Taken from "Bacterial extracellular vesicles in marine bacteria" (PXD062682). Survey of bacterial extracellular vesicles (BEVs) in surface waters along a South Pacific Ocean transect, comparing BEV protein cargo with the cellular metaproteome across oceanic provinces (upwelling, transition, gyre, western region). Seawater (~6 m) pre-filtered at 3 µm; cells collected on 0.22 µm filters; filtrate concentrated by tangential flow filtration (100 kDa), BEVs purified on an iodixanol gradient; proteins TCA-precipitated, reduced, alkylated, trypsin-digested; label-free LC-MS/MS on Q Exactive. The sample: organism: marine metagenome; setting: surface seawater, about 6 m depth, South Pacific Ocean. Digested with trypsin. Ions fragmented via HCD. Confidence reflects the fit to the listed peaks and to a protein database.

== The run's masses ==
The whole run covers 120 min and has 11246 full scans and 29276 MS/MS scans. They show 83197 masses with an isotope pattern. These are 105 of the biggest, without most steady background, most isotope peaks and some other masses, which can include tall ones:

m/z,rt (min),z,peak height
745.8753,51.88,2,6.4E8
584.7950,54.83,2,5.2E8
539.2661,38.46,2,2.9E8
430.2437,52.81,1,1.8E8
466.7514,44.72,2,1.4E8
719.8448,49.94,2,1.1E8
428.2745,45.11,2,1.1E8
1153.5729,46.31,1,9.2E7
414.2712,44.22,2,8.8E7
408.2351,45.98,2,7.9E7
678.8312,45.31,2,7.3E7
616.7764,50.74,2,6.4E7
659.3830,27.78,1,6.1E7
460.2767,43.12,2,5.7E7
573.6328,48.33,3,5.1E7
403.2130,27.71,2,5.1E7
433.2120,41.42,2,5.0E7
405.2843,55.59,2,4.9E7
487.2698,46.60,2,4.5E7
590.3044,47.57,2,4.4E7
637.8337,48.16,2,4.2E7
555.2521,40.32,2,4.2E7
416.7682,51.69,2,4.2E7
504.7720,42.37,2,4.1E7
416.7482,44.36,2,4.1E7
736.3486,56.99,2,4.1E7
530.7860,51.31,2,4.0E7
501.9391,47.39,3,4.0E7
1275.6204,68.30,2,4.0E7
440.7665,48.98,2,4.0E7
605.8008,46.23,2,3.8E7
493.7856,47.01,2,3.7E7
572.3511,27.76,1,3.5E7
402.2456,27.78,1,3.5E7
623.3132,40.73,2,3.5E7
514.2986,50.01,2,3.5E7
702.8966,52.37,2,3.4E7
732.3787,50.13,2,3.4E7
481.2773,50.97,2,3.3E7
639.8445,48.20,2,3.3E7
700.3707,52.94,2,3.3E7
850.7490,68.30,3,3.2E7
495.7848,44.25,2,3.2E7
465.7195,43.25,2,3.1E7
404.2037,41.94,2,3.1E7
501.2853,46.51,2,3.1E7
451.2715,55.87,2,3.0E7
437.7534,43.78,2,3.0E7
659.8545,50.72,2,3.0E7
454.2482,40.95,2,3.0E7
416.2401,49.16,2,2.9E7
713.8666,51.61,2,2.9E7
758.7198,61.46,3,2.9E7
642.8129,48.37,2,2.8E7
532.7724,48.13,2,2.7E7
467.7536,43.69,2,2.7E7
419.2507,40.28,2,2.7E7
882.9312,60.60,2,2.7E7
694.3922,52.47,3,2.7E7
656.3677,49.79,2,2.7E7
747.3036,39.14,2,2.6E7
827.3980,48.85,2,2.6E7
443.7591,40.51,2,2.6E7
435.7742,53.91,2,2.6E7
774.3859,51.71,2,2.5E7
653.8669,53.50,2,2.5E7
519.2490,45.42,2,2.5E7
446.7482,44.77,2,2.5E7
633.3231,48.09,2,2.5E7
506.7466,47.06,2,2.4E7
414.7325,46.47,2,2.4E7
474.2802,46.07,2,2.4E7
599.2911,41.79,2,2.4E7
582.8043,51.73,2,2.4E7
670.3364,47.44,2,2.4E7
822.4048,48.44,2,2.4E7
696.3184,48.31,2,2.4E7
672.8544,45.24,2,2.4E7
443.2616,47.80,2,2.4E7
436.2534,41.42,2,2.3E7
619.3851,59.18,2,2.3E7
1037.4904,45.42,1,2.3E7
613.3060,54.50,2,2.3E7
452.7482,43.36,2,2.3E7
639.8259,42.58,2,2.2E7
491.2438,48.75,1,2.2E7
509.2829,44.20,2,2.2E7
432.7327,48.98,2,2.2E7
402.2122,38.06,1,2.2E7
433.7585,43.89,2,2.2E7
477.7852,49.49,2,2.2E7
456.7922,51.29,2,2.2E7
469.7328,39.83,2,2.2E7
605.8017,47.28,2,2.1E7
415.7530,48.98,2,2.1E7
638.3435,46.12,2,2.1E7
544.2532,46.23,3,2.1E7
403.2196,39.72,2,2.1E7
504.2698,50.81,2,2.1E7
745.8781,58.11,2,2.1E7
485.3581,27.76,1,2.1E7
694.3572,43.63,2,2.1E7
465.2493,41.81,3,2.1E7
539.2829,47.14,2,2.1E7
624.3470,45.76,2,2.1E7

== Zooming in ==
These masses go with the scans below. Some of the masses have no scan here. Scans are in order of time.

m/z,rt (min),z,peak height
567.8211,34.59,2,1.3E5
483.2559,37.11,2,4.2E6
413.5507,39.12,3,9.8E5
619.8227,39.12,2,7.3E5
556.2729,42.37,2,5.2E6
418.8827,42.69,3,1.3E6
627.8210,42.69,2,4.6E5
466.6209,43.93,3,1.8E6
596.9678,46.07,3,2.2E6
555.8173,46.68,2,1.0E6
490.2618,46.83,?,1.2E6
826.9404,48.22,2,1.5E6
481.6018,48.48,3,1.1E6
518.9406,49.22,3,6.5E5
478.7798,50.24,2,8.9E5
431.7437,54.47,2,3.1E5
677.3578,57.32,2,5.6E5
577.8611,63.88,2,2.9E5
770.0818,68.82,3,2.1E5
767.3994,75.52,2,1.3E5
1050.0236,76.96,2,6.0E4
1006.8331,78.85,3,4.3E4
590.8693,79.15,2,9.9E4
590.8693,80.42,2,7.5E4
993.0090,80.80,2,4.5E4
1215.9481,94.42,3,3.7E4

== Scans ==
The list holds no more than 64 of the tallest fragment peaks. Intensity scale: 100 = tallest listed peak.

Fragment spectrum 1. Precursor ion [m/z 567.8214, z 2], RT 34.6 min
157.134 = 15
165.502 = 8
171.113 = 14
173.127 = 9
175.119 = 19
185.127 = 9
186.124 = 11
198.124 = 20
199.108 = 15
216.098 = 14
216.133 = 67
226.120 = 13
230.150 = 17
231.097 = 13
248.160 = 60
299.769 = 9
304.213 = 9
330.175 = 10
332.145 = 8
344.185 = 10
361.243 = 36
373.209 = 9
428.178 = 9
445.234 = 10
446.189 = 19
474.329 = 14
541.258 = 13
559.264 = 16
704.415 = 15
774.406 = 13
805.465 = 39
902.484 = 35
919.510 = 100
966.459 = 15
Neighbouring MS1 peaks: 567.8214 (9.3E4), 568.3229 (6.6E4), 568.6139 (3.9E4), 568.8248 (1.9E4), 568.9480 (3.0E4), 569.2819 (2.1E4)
Peak identities: 919.510 y8, 216.133 b2, 248.160 y2, 805.465 y7, 361.243 y3, 902.484 y8-NH3, 198.124 b2-H2O, 446.189 internal NTTE, 230.150 y2-H2O, 199.108 b2-NH3, 704.415 y6, 474.329 y4, 216.098 internal NT, 231.097 internal TE, 774.406 b7, 330.175 b3, 332.145 internal TTE
ID: SKNTTEILTK - confident

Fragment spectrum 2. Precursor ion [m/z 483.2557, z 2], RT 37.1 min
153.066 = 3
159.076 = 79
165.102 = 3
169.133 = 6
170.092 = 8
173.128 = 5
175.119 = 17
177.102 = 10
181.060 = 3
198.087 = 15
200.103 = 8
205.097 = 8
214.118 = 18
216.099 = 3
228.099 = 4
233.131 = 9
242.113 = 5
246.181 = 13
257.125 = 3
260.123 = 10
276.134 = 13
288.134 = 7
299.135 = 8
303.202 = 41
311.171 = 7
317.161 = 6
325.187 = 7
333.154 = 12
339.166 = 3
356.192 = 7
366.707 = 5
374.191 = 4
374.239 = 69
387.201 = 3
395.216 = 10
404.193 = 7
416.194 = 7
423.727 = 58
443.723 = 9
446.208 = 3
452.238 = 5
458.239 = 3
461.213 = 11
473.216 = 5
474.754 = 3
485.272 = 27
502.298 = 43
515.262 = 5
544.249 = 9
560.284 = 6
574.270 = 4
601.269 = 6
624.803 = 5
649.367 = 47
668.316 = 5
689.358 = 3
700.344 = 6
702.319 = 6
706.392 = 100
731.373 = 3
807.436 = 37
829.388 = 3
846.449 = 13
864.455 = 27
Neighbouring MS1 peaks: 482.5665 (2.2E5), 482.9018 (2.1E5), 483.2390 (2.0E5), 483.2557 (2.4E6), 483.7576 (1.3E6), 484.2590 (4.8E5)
Peak identities: 706.392 y7, 159.076 b2, 374.239 y4, 423.727 y9-H2O 2+, 649.367 y6, 502.298 y5, 303.202 y3, 807.436 y8, 485.272 y5-NH3, 864.455 y9, 198.087 internal GTG-H2O, 276.134 internal FQ, 846.449 y9-H2O, 246.181 y2, 333.154 internal GFQ, 177.102 internal GF-CO, 395.216 y8-H2O 2+, 260.123 b3, 299.135 b4-H2O, 200.103 internal QA, 205.097 internal GF, 356.192 internal QAGV, 404.193 internal GFQA, 325.187 y6 2+, 702.319 b8-H2O, 242.113 b3-H2O, 216.099 internal GTG, 446.208 b5-H2O, 689.358 y7-NH3, 257.125 internal QAG
ID: TGTGFQAGVK - confident

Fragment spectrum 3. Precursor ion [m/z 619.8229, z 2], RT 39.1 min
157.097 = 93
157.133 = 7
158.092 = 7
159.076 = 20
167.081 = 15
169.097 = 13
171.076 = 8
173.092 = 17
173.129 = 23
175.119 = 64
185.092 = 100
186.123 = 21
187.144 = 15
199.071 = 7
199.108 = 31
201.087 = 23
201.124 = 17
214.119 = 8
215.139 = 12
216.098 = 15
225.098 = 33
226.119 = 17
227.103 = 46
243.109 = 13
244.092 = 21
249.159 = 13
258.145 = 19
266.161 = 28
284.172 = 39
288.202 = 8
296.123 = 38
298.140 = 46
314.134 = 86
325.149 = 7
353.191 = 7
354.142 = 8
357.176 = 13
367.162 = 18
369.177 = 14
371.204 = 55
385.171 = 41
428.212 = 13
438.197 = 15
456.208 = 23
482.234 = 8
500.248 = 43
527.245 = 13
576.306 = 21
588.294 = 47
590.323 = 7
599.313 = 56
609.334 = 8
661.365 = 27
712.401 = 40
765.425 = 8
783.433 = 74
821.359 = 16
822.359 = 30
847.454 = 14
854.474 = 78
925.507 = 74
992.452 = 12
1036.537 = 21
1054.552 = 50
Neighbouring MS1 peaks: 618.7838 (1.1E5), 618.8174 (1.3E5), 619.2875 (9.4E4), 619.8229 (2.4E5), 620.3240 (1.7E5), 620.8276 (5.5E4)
Peak identities: 185.092 b2, 157.097 a2, 314.134 b3, 854.474 y8, 783.433 y7, 925.507 y9, 599.313 y5, 371.204 y3, 1054.552 y10, 227.103 internal PE, 298.140 internal PEA, 500.248 y4, 385.171 b4, 712.401 y6, 284.172 y2, 296.123 b3-H2O, 225.098 internal SH, 199.108 internal PE-CO, 266.161 y2-H2O, 456.208 b5, 201.087 internal EA, 1036.537 y10-H2O, 576.306 y11 2+, 367.162 b4-H2O, 173.092 internal EA-CO, 438.197 b5-H2O, 167.081 b2-H2O, 369.177 internal PEAA, 527.245 b6, 428.212 a5, 357.176 a4, 214.119 internal AAA, 482.234 y4-H2O, 354.142 internal ESH, 765.425 y7-H2O, 353.191 y3-H2O
ID: SPEAAALVESHK - confident

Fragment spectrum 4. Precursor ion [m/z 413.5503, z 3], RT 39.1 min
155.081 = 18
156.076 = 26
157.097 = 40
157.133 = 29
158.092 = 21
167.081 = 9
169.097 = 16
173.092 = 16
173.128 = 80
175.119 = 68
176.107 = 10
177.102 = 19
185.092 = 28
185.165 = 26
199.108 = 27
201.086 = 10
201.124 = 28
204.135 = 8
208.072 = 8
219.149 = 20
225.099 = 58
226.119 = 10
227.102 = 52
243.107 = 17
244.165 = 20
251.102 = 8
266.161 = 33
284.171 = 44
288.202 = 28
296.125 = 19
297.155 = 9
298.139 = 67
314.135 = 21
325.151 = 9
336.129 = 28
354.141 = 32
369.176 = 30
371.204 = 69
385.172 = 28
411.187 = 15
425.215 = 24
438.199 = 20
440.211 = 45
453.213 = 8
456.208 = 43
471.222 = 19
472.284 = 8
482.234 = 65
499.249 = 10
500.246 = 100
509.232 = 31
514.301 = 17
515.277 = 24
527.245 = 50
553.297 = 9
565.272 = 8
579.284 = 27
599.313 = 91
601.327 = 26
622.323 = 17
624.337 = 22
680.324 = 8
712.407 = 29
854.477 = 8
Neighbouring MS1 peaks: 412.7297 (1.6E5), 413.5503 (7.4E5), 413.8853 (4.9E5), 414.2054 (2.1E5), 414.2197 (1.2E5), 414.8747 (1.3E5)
Same neutral mass as scan 3, in a different charge state and at about the same time. Shared peaks include that scan's b5, b6, y2, y3, y4, y5, y6 and y8.
Peak identities: 500.246 y4, 599.313 y5, 371.204 y3, 298.139 internal PEA, 482.234 y4-H2O, 225.099 internal SH, 227.102 internal PE, 527.245 b6, 440.211 internal PEAAA, 284.171 y2, 456.208 b5, 157.097 a2, 266.161 y2-H2O, 354.141 internal ESH, 509.232 b6-H2O, 369.176 internal PEAA, 712.407 y6, 385.172 b4, 185.092 b2, 336.129 internal ESH-H2O, 199.108 internal PE-CO, 314.135 b3, 438.199 b5-H2O, 177.102 y3-H2O 2+, 296.125 b3-H2O, 622.323 b7-H2O, 173.092 internal EA-CO, 499.249 a6, 201.086 internal EA, 553.297 internal PEAAAL, 167.081 b2-H2O, 854.477 y8
ID: SPEAAALVESHK - confident

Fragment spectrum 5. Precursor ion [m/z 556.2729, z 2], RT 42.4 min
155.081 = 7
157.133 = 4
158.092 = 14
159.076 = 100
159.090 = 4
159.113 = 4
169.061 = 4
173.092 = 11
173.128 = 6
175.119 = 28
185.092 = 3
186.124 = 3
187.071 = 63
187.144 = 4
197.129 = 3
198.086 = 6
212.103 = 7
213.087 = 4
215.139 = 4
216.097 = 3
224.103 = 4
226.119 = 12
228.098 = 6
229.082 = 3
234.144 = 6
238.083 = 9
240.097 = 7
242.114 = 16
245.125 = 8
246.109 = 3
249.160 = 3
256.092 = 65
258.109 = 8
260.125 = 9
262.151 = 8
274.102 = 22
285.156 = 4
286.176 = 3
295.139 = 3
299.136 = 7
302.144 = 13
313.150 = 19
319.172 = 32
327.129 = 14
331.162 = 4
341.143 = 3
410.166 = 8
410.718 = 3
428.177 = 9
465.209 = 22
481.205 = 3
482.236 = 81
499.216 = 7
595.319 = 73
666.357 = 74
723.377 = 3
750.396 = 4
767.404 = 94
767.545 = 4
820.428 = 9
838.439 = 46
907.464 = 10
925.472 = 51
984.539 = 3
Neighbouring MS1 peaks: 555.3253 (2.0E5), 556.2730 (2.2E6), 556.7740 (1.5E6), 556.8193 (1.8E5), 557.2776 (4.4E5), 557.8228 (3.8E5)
Peak identities: 159.076 a2, 767.404 y7, 482.236 y4, 666.357 y6, 595.319 y5, 256.092 b3-H2O, 187.071 b2, 925.472 y9, 838.439 y8, 319.172 y3, 175.119 y1, 274.102 b3, 465.209 y4-NH3, 242.114 internal SAT-H2O, 158.092 y1-NH3, 327.129 b4-H2O, 302.144 y3-NH3, 173.092 internal AT, 907.464 y9-H2O, 428.177 b5-H2O, 820.428 y8-H2O, 260.125 internal SAT, 245.125 y2-NH3, 262.151 y2, 155.081 internal AT-H2O, 499.216 b6-H2O, 169.061 b2-H2O, 331.162 internal ASAT, 246.109 a3, 286.176 internal TAI, 410.718 y8-H2O 2+
ID: DASATAIYGSR - confident

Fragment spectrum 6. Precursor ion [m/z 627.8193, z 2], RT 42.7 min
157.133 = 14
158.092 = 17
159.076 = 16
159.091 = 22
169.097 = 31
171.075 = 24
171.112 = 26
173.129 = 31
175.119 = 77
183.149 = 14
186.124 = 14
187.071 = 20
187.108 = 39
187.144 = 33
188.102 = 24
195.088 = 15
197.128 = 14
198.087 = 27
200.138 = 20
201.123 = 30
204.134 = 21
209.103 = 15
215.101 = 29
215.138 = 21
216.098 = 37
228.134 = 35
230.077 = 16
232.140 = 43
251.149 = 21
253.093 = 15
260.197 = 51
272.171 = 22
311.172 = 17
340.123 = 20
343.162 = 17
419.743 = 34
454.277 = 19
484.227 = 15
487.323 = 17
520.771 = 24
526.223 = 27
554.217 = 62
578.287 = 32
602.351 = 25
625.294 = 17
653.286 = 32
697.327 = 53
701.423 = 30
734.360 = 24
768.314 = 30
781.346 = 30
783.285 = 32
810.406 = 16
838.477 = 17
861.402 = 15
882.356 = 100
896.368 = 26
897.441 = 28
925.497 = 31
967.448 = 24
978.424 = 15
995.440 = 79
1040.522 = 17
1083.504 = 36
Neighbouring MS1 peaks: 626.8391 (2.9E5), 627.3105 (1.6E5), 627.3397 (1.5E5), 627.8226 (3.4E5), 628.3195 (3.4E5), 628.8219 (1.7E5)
Peak identities: 882.356 b8, 995.440 b9, 554.217 b5, 260.197 y2, 187.108 a2, 419.743 y7 2+, 653.286 b6, 578.287 y10 2+, 701.423 y6, 768.314 b7, 215.101 b2, 526.223 a5, 602.351 y5, 967.448 a9, 520.771 y9 2+, 340.123 internal SDH, 625.294 a6, 487.323 y4, 838.477 y7, 343.162 internal DNL, 978.424 b9-NH3
ID: VDSDHVDNLIK - confident

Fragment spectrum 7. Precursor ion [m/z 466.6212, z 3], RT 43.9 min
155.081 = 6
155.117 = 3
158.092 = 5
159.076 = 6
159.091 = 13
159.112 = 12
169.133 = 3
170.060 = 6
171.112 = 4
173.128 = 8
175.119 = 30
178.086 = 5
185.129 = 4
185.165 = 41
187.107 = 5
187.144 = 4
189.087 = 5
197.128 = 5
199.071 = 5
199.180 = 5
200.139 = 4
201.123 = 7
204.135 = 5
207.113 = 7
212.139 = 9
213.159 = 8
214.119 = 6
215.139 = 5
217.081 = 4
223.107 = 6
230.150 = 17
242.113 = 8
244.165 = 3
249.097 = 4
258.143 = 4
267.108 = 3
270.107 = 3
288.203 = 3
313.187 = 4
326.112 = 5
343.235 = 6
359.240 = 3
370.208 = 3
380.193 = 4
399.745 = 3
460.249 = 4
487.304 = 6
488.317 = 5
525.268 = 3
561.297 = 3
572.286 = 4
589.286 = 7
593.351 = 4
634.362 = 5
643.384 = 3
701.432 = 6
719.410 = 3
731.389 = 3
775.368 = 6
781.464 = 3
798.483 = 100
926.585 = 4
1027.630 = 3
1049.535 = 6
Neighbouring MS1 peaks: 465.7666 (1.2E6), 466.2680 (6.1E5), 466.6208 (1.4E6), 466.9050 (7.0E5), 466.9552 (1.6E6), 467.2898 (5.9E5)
Peak identities: 798.483 b8, 185.165 a2, 175.119 y1, 230.150 internal TK, 212.139 internal TK-H2O, 213.159 b2, 701.432 y6, 487.304 y4, 159.076 internal GT, 634.362 y12-NH3 2+, 158.092 y1-NH3, 215.139 internal TI, 197.128 internal TI-H2O, 593.351 y11 2+, 926.585 y8, 185.129 internal AI, 258.143 internal VGT, 313.187 internal IQA, 187.144 internal TI-CO, 399.745 b8 2+, 1027.630 y9, 781.464 y7-NH3, 359.240 y3, 288.203 y2
ID: LVGTTKPTIQAIR - confident

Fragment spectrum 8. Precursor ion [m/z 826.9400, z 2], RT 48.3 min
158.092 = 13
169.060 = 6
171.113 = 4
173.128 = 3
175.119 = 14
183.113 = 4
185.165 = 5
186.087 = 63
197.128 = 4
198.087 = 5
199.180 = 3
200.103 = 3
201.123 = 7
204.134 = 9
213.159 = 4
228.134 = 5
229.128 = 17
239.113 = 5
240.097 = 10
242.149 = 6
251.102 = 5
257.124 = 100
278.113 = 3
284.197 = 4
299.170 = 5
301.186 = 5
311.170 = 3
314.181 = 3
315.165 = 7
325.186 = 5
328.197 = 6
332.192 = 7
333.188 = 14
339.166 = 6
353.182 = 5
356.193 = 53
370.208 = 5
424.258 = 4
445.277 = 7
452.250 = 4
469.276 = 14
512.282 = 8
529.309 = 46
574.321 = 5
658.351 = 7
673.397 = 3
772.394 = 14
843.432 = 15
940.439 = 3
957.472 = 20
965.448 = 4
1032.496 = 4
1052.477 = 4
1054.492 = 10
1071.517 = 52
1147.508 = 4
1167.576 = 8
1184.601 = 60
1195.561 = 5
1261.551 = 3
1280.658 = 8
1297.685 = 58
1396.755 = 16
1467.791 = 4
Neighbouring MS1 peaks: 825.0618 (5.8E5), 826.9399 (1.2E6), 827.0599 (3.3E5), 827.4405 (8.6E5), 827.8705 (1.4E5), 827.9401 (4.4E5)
Peak identities: 257.124 b3, 186.087 b2, 1184.601 y11, 1297.685 y12, 356.193 b4, 1071.517 y10, 529.309 y5, 957.472 y9, 229.128 a3, 1396.755 y13, 843.432 y8, 772.394 y7, 469.276 b5, 333.188 y3, 175.119 y1, 158.092 a2, 1054.492 y10-NH3, 240.097 b3-NH3, 1167.576 y11-NH3, 1280.658 y12-NH3, 512.282 y5-NH3, 658.351 y6, 328.197 a4, 169.060 b2-NH3, 339.166 b4-NH3, 242.149 internal AAV, 228.134 internal LN, 239.113 b3-H2O, 185.165 internal VI-CO, 197.128 internal PV, 1467.791 y14, 284.197 internal AVI, 452.250 b5-NH3, 213.159 internal VI, 171.113 internal AV, 940.439 y9-NH3
ID: NAAVILNNANEPVGTR - confident

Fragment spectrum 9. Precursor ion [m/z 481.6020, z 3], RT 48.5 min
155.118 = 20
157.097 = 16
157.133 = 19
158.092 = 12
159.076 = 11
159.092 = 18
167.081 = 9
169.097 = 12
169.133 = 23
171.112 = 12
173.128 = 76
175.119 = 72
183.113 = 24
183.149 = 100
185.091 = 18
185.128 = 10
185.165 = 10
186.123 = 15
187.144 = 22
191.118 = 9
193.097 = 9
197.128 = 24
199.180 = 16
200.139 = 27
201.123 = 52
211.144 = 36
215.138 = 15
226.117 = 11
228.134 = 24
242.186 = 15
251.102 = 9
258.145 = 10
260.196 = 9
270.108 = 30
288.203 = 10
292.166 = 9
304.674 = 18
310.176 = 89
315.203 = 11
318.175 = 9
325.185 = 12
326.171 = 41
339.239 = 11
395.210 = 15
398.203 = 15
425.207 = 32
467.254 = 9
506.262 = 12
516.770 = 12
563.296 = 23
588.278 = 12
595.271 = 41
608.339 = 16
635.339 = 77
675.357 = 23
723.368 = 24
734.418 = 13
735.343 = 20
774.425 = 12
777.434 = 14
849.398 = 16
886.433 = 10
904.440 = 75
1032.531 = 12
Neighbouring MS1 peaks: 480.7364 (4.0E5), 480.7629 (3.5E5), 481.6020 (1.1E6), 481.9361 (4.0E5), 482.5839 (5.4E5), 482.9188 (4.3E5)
Peak identities: 310.176 y2, 635.339 y5, 173.128 a2, 904.440 y8, 201.123 b2, 326.171 internal DPI, 595.271 internal PGDPID, 425.207 y3, 270.108 internal PGD, 183.113 b2-H2O, 608.339 internal PIKPGD, 398.203 internal KPGD, 1032.531 y9, 516.770 y9 2+, 339.239 internal PIK, 886.433 y8-H2O, 318.175 y5 2+, 292.166 y2-H2O
ID: LSPIKPGDPIDYK - confident

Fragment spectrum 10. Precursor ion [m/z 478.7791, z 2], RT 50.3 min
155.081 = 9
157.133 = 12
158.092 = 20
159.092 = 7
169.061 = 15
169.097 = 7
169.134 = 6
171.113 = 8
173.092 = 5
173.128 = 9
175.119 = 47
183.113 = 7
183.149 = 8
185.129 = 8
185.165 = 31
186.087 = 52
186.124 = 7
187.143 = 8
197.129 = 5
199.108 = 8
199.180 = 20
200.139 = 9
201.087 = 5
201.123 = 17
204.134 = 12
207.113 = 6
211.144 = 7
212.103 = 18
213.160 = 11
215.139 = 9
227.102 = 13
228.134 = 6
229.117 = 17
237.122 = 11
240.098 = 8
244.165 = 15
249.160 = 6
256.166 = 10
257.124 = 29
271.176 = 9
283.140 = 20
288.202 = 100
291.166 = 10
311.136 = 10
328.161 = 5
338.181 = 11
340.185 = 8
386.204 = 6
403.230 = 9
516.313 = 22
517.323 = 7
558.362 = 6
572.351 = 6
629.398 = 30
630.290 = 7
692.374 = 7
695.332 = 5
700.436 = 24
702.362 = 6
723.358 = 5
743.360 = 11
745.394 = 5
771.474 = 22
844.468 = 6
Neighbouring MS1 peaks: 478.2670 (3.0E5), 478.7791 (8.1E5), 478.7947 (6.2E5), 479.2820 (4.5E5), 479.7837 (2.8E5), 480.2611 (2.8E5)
Peak identities: 288.202 y2, 186.087 b2, 175.119 y1, 629.398 y5, 257.124 b3, 700.436 y6, 516.313 y4, 771.474 y7, 158.092 a2, 229.117 internal ID, 201.123 internal ID-CO, 169.061 b2-NH3, 157.133 internal AI-CO, 311.136 b4-NH3, 256.166 internal AAI, 403.230 y3, 271.176 y2-NH3, 240.098 b3-NH3, 185.129 internal AI, 386.204 y3-NH3, 328.161 b4
ID: ANAAIIDLR - confident

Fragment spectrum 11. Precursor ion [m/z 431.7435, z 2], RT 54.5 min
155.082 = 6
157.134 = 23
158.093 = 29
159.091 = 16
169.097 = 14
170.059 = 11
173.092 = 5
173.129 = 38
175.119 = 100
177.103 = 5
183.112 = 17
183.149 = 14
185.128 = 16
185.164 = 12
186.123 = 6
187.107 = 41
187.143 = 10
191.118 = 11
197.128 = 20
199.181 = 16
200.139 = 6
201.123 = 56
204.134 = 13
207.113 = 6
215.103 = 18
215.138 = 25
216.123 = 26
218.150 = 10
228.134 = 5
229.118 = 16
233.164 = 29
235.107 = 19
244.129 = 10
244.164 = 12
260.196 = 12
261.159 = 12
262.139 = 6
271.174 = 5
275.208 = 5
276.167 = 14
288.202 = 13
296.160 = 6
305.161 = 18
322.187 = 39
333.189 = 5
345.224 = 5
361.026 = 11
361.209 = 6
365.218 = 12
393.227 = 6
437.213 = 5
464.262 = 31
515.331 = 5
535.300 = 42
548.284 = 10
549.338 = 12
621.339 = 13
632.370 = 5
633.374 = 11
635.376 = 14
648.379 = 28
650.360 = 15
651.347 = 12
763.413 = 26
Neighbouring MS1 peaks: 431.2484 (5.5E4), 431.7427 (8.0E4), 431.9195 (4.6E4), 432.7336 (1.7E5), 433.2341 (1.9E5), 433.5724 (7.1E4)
Peak identities: 175.119 y1, 535.300 y5, 187.107 a2, 322.187 y2, 464.262 y4, 158.093 y1-NH3, 648.379 y6, 763.413 y7, 215.103 b2, 305.161 y2-NH3, 393.227 y3
ID: VDLAAAFR - confident

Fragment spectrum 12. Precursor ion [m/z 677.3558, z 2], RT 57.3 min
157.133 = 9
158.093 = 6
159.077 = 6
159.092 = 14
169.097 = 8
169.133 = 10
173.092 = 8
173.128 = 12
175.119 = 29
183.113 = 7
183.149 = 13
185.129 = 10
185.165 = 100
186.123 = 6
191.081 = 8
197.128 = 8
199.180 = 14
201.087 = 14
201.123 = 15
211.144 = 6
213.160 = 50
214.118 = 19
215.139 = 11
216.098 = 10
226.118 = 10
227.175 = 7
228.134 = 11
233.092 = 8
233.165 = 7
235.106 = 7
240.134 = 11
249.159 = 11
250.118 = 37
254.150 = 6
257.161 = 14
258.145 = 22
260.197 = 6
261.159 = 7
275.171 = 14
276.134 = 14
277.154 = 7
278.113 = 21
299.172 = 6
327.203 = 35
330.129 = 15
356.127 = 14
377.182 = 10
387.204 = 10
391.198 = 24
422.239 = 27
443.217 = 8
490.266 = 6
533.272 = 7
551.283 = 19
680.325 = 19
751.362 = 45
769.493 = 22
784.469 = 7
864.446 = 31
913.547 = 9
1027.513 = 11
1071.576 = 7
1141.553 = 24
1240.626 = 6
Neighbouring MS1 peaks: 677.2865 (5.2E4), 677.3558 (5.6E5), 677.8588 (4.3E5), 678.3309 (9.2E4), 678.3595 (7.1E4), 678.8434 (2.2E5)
Peak identities: 185.165 a2, 213.160 b2, 751.362 y6, 250.118 internal NY-CO, 327.203 b3, 864.446 y7, 422.239 y3, 391.198 internal NYL, 1141.553 y9, 258.145 y2-NH3, 278.113 internal NY, 551.283 y4, 214.118 internal VN, 680.325 y5, 330.129 internal AEE, 257.161 y2-H2O, 276.134 internal FQ, 275.171 y2, 201.087 internal AE, 1027.513 y8, 249.159 internal YL-CO, 185.129 internal LA, 377.182 internal VNY, 157.133 internal LA-CO, 173.092 internal AE-CO, 277.154 internal YL, 533.272 y4-H2O, 186.123 internal VN-CO, 490.266 b4, 1240.626 y10
ID: IVNYLAEEFQK - confident

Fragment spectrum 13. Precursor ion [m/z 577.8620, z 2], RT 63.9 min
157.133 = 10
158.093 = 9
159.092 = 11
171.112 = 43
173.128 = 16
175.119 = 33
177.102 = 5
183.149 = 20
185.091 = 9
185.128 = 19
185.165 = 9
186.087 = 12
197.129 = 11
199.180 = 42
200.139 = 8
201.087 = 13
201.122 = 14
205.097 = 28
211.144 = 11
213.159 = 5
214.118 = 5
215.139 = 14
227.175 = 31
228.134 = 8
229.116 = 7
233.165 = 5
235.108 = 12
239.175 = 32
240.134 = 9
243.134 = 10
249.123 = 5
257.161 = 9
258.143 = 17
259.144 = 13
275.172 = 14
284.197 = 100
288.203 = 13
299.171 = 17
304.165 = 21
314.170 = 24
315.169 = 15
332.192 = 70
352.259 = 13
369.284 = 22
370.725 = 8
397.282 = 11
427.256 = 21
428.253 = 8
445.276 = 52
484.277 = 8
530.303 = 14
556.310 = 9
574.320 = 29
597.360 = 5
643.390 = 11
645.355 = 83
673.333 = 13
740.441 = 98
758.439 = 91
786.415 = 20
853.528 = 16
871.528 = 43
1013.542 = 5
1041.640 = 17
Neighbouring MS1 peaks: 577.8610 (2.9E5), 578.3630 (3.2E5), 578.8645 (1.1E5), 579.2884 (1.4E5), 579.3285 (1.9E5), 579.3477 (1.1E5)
Peak identities: 284.197 b3, 758.439 y7, 645.355 y6, 332.192 y3, 445.276 y4, 171.112 b2, 871.528 y8, 199.180 internal LL-CO, 227.175 internal LL, 574.320 y5, 314.170 internal LAE, 369.284 a4, 427.256 y8-H2O 2+, 185.128 internal LA, 258.143 y2-NH3, 299.171 internal LGQ, 315.169 y3-NH3, 215.139 internal EL-CO, 275.172 y2, 201.087 internal AE, 186.087 internal GQ, 397.282 b4, 157.133 internal LA-CO, 243.134 internal EL, 158.093 internal GQ-CO, 257.161 y2-H2O, 556.310 y5-H2O, 428.253 y4-NH3
ID: LGLLLAELGQK - confident

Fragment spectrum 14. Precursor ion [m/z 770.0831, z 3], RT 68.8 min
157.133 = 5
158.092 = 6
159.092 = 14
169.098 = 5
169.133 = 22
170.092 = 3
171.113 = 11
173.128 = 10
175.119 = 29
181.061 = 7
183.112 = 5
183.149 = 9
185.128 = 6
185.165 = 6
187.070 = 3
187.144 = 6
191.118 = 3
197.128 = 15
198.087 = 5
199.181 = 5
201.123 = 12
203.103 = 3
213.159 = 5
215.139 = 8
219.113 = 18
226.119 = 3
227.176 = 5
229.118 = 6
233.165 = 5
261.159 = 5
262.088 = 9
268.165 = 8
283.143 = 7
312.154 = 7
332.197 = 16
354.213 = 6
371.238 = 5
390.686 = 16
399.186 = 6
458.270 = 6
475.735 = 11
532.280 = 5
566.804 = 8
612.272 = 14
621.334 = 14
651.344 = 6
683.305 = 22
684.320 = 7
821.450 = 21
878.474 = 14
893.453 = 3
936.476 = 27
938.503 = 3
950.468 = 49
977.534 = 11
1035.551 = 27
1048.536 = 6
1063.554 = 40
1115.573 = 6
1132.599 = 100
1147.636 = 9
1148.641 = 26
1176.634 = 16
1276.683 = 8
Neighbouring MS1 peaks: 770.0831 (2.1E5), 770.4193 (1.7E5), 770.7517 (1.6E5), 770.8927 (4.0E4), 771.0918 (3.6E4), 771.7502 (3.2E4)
Peak identities: 1132.599 y10, 950.468 b9, 1063.554 b10, 175.119 y1, 1035.551 y9, 936.476 y8, 1148.641 a11, 683.305 b6, 169.133 internal PV-CO, 821.450 y7, 390.686 b7 2+, 1176.634 b11, 197.128 internal PV, 621.334 y5, 612.272 b5, 201.123 internal SL, 475.735 b9 2+, 171.113 internal IG, 173.128 internal SL-CO, 566.804 y10 2+, 268.165 internal PIG, 312.154 internal PVD, 1115.573 y10-NH3, 458.270 y4, 158.092 y1-NH3, 354.213 y3-NH3, 399.186 internal PVDS, 227.176 internal LI, 532.280 b10 2+, 199.181 internal LI-CO, 169.098 internal AP, 183.112 internal SL-H2O, 371.238 y3, 893.453 b8, 187.070 internal DA
ID: NRPEDAPIGLIPVDSLYSPVR - confident

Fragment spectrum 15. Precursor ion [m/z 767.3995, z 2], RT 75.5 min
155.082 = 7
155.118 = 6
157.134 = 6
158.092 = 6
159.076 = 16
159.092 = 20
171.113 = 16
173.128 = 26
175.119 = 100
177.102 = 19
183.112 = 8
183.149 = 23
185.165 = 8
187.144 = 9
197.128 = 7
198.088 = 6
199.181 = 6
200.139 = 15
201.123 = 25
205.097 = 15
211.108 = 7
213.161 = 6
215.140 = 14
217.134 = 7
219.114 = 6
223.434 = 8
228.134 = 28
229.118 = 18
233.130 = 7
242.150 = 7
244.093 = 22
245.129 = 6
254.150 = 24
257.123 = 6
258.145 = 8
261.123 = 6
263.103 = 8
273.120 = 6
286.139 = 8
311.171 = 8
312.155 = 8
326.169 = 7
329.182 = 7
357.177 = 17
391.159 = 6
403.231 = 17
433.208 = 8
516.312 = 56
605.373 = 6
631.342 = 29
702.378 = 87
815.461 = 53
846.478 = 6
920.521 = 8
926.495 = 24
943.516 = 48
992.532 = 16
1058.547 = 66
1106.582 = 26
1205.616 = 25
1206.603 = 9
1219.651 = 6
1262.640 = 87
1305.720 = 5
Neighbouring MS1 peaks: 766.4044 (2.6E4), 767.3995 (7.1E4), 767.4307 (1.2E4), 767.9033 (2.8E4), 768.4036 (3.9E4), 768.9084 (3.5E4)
Peak identities: 175.119 y1, 702.378 y6, 1262.640 y11, 1058.547 y9, 516.312 y4, 815.461 y7, 943.516 y8, 631.342 y5, 173.128 internal SI-CO, 201.123 internal SI, 1205.616 y10, 254.150 b3-H2O, 926.495 y8-NH3, 244.093 internal DQ, 177.102 internal GF-CO, 229.118 internal DL, 403.231 y3, 357.177 internal DQI, 171.113 internal IG, 159.076 b2, 205.097 internal GF, 263.103 internal FD, 183.112 internal SI-H2O, 433.208 internal IGFD, 258.145 internal SIG, 311.171 b4-H2O, 242.150 internal QI, 329.182 b4, 158.092 y1-NH3, 391.159 internal FDQ, 273.120 y2-NH3
ID: ASIGFDQIADLLDR - confident

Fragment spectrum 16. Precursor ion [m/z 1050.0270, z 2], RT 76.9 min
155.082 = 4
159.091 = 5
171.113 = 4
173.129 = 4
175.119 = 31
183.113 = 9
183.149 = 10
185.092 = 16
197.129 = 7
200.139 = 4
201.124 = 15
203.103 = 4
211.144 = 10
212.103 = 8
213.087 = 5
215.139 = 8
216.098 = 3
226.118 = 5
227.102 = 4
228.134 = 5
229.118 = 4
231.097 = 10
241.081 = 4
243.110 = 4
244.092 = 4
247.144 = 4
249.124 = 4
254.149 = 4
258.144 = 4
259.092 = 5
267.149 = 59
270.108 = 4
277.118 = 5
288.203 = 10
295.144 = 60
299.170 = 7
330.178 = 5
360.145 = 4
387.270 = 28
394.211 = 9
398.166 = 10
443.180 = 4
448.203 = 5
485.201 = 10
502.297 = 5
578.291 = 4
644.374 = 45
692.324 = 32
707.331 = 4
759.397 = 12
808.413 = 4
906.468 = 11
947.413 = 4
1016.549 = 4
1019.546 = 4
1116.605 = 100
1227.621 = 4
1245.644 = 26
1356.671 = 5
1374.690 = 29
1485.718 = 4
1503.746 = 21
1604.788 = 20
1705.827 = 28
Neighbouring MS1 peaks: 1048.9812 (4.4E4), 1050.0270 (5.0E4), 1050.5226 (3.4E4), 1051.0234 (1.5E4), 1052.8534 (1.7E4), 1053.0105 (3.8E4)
Peak identities: 1116.605 y10, 295.144 b2, 267.149 a2, 644.374 y6, 175.119 y1, 1374.690 y12, 387.270 y3, 1705.827 y15, 1245.644 y11, 1503.746 y13, 1604.788 y14, 185.092 internal TT-H2O, 201.124 internal VT, 759.397 y7, 906.468 y8, 211.144 internal PL, 183.149 internal PL-CO, 231.097 internal TE, 288.203 y2, 394.211 b3, 183.113 internal VT-H2O, 213.087 internal TE-H2O, 259.092 internal EE, 502.297 y4, 1356.671 y12-H2O, 1485.718 y13-H2O, 173.129 internal VT-CO, 707.331 b6-H2O, 227.102 internal EP, 247.144 internal FV, 241.081 internal EE-H2O, 203.103 internal TT, 578.291 b5-H2O, 1019.546 y9, 1227.621 y11-H2O
ID: FFVTTEEEPLFDAADVLR - probable

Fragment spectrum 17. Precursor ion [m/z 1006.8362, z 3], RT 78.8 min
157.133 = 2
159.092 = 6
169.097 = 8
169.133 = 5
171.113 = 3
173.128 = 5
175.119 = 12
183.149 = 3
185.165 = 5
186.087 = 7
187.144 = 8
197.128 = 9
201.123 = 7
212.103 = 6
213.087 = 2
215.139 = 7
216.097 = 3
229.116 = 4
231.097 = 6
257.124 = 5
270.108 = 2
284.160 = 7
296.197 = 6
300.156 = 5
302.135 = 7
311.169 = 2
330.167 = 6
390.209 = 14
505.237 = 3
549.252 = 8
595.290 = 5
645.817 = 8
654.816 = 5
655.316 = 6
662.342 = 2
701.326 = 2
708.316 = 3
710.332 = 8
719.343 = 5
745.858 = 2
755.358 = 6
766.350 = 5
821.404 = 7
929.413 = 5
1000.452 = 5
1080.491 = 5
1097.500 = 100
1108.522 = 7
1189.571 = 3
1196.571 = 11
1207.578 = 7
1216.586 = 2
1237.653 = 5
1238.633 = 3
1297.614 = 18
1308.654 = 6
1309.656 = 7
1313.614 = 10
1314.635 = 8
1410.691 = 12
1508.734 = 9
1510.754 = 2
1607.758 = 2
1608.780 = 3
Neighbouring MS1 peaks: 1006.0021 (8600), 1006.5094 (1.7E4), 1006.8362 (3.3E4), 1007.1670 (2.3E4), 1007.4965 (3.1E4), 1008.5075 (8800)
Peak identities: 1097.500 y9, 1297.614 y11, 390.209 y3, 175.119 y1, 1410.691 y12, 1196.571 y10, 1508.734 b14, 197.128 internal VP, 645.817 b12-H2O 2+, 169.097 internal PA, 187.144 internal IT-CO, 1314.635 b24 2+, 549.252 y9 2+, 710.332 b13-H2O 2+, 215.139 internal IT, 1207.578 b11, 302.135 internal TAE, 201.123 internal TV, 1309.656 b12 13C, 821.404 b7, 1108.522 b10, 284.160 b3-NH3, 330.167 internal ETV, 1308.654 b12, 655.316 b12 2+ 13C, 231.097 internal ET, 300.156 internal LGE, 929.413 y7, 595.290 b11-H2O 2+, 719.343 b13 2+, 766.350 y6, 173.128 internal TV-CO, 654.816 b12 2+, 1080.491 y9-NH3, 1000.452 y8, 169.133 internal VP-CO, 505.237 y4, 708.316 b6, 1189.571 b11-H2O, 216.097 internal SQ, 171.113 internal LG, 213.087 internal ET-H2O, 745.858 b14-H2O 2+, 1607.758 b15
ID: KTAEDYLGETVTEAVITVPAYFNDSQR selected as M+1 - confident

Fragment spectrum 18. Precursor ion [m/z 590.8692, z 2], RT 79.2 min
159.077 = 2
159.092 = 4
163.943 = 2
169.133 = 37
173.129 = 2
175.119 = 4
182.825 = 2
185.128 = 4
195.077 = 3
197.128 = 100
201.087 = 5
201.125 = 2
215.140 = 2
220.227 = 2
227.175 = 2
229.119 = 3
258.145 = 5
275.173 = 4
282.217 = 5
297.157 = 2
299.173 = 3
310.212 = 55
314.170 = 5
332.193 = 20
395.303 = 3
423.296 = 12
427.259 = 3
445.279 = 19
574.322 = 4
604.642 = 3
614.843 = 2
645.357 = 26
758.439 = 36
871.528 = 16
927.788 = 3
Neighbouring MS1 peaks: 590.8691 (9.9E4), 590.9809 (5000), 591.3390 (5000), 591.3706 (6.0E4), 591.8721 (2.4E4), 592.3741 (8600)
Against scan 13, this peptide measures about 26.01 Da heavier. Shared peaks include scan 13's y2, y3, y4, y5, y6, y7 and y8. Moved by the same mass: that scan's b2 to 197.128, b3 to 310.212, b4 to 423.296.
Peak identities: 197.128 b2, 310.212 b3, 169.133 a2, 758.439 y7, 645.357 y6, 332.193 y3, 445.279 y4, 871.528 y8, 423.296 b4, 314.170 internal LAE, 258.145 y2-NH3, 201.087 internal AE, 282.217 a3, 185.128 internal LA, 574.322 y5, 275.173 y2, 427.259 y8-H2O 2+, 299.173 internal LGQ, 395.303 a4, 227.175 internal LL
ID: (+26)-LGLLLAELGQK - probable

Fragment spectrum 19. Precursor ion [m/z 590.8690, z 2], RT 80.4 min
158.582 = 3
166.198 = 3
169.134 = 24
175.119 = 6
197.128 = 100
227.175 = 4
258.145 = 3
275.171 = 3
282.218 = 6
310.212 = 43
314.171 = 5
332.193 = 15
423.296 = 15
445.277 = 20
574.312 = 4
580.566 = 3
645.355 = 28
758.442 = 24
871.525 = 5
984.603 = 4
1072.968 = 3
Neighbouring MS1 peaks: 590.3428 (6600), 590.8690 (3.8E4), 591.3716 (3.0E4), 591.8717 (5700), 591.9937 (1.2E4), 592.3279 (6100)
The same precursor as scan 18. The peaks in common include that scan's b3, b4, y2, y3, y4, y6, y7 and y8.
Peak identities: 197.128 b2, 310.212 b3, 645.355 y6, 758.442 y7, 169.134 a2, 445.277 y4, 332.193 y3, 423.296 b4, 282.218 a3, 871.525 y8, 314.171 internal LAE, 984.603 y9, 227.175 internal LL, 275.171 y2, 258.145 y2-NH3
ID: (+26)-LGLLLAELGQK - probable

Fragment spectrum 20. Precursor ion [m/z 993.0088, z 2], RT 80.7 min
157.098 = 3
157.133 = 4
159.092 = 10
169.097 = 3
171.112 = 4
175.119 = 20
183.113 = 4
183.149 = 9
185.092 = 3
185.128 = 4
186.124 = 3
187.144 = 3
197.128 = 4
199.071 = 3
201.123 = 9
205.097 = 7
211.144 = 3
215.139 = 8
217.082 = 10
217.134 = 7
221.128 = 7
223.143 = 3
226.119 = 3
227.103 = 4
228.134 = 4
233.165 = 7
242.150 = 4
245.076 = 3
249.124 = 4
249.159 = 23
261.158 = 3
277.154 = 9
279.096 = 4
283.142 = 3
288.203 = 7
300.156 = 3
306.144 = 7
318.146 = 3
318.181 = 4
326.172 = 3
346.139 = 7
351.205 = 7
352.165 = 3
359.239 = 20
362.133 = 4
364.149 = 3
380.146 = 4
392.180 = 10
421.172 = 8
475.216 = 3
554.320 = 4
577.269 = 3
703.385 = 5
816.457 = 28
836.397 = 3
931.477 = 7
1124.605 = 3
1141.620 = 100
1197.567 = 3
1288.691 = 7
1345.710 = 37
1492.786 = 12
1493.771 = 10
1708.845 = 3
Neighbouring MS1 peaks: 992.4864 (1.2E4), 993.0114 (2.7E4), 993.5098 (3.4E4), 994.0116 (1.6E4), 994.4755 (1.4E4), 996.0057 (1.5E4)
Peak identities: 1141.620 y10, 1345.710 y12, 816.457 y7, 249.159 a2, 359.239 y3, 175.119 y1, 1492.786 y13, 217.082 internal DT, 392.180 b3, 277.154 b2, 183.149 internal PL-CO, 421.172 internal DTFG, 215.139 internal LT, 346.139 internal DTF-H2O, 221.128 internal TF-CO, 931.477 y8, 1288.691 y11, 205.097 internal FG, 288.203 y2, 306.144 internal TFG, 197.128 internal LT-H2O, 380.146 internal YDT, 362.133 internal YDT-H2O, 185.128 internal AL, 249.124 internal TF, 157.133 internal AL-CO, 279.096 internal YD, 326.172 internal PLD, 475.216 b4-H2O, 187.144 internal LT-CO, 1124.605 y10-NH3, 300.156 internal DAL, 211.144 internal PL, 352.165 internal FGF, 1708.845 y15, 364.149 internal DTF, 199.071 internal DT-H2O
ID: LYDTFGFPLDLTQDALR - confident

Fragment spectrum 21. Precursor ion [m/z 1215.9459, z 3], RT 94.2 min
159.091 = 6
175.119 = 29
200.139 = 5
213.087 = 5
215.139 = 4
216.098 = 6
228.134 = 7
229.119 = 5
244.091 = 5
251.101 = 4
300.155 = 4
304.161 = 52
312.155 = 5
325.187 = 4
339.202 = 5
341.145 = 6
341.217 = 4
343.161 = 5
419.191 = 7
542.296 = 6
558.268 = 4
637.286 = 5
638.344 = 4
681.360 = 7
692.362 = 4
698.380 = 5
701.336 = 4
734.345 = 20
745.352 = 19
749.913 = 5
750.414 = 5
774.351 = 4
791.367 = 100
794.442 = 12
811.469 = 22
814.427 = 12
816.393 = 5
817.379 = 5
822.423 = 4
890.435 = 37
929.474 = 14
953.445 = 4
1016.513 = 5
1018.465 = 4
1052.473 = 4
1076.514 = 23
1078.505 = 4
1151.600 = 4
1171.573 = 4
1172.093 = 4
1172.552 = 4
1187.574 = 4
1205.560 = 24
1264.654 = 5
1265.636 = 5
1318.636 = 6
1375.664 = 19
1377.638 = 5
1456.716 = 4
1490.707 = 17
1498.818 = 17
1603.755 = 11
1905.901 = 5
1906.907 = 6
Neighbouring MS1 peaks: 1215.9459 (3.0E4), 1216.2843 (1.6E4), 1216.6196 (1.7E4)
Peak identities: 791.367 y7, 304.161 y2, 890.435 y8, 175.119 y1, 1205.560 y10, 1076.514 y9, 811.469 b8, 734.345 y6, 1375.664 y12, 1490.707 y13, 794.442 b8-NH3, 1603.755 y14, 228.134 internal VQ, 681.360 b7-NH3, 419.191 y3, 341.145 internal PGGE, 159.091 imm W, 1318.636 y11, 1906.907 y18 13C, 216.098 internal SGA, 339.202 b4-H2O, 229.119 internal LD, 637.286 y5, 698.380 b7, 244.091 internal GGE, 1905.901 y18, 200.139 internal VQ-CO, 953.445 y18 2+, 325.187 internal NIP, 1151.600 b12, 300.155 internal GEL, 774.351 y7-NH3
ID: LGVSVQNIPGGELYQALSSGALDGLEWVGPFADER selected as M+1 - probable; LGVSVQNIPGGELYQ(deam)ALSSGALDGLEWVGPFADER - unlikely
A deamidated peptide is hard to tell from a heavier isotope of the unmodified one.

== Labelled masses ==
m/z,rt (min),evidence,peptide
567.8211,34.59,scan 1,SKNTTEILTK
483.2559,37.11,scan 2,TGTGFQAGVK
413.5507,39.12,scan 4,SPEAAALVESHK
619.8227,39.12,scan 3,SPEAAALVESHK
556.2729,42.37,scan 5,DASATAIYGSR
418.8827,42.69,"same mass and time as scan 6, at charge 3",VDSDHVDNLIK
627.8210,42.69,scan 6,VDSDHVDNLIK
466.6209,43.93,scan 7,LVGTTKPTIQAIR
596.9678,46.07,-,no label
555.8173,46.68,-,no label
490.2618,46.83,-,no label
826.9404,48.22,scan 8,NAAVILNNANEPVGTR
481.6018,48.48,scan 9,LSPIKPGDPIDYK
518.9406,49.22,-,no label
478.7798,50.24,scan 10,ANAAIIDLR
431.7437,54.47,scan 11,VDLAAAFR
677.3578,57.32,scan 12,IVNYLAEEFQK
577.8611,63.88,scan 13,LGLLLAELGQK
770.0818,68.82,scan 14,NRPEDAPIGLIPVDSLYSPVR
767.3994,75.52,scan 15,ASIGFDQIADLLDR
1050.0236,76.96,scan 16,FFVTTEEEPLFDAADVLR
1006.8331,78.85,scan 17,KTAEDYLGETVTEAVITVPAYFNDSQR selected as M+1
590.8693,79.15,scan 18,(+26)-LGLLLAELGQK
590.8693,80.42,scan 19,(+26)-LGLLLAELGQK
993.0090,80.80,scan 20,LYDTFGFPLDLTQDALR
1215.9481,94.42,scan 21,LGVSVQNIPGGELYQALSSGALDGLEWVGPFADER selected as M+1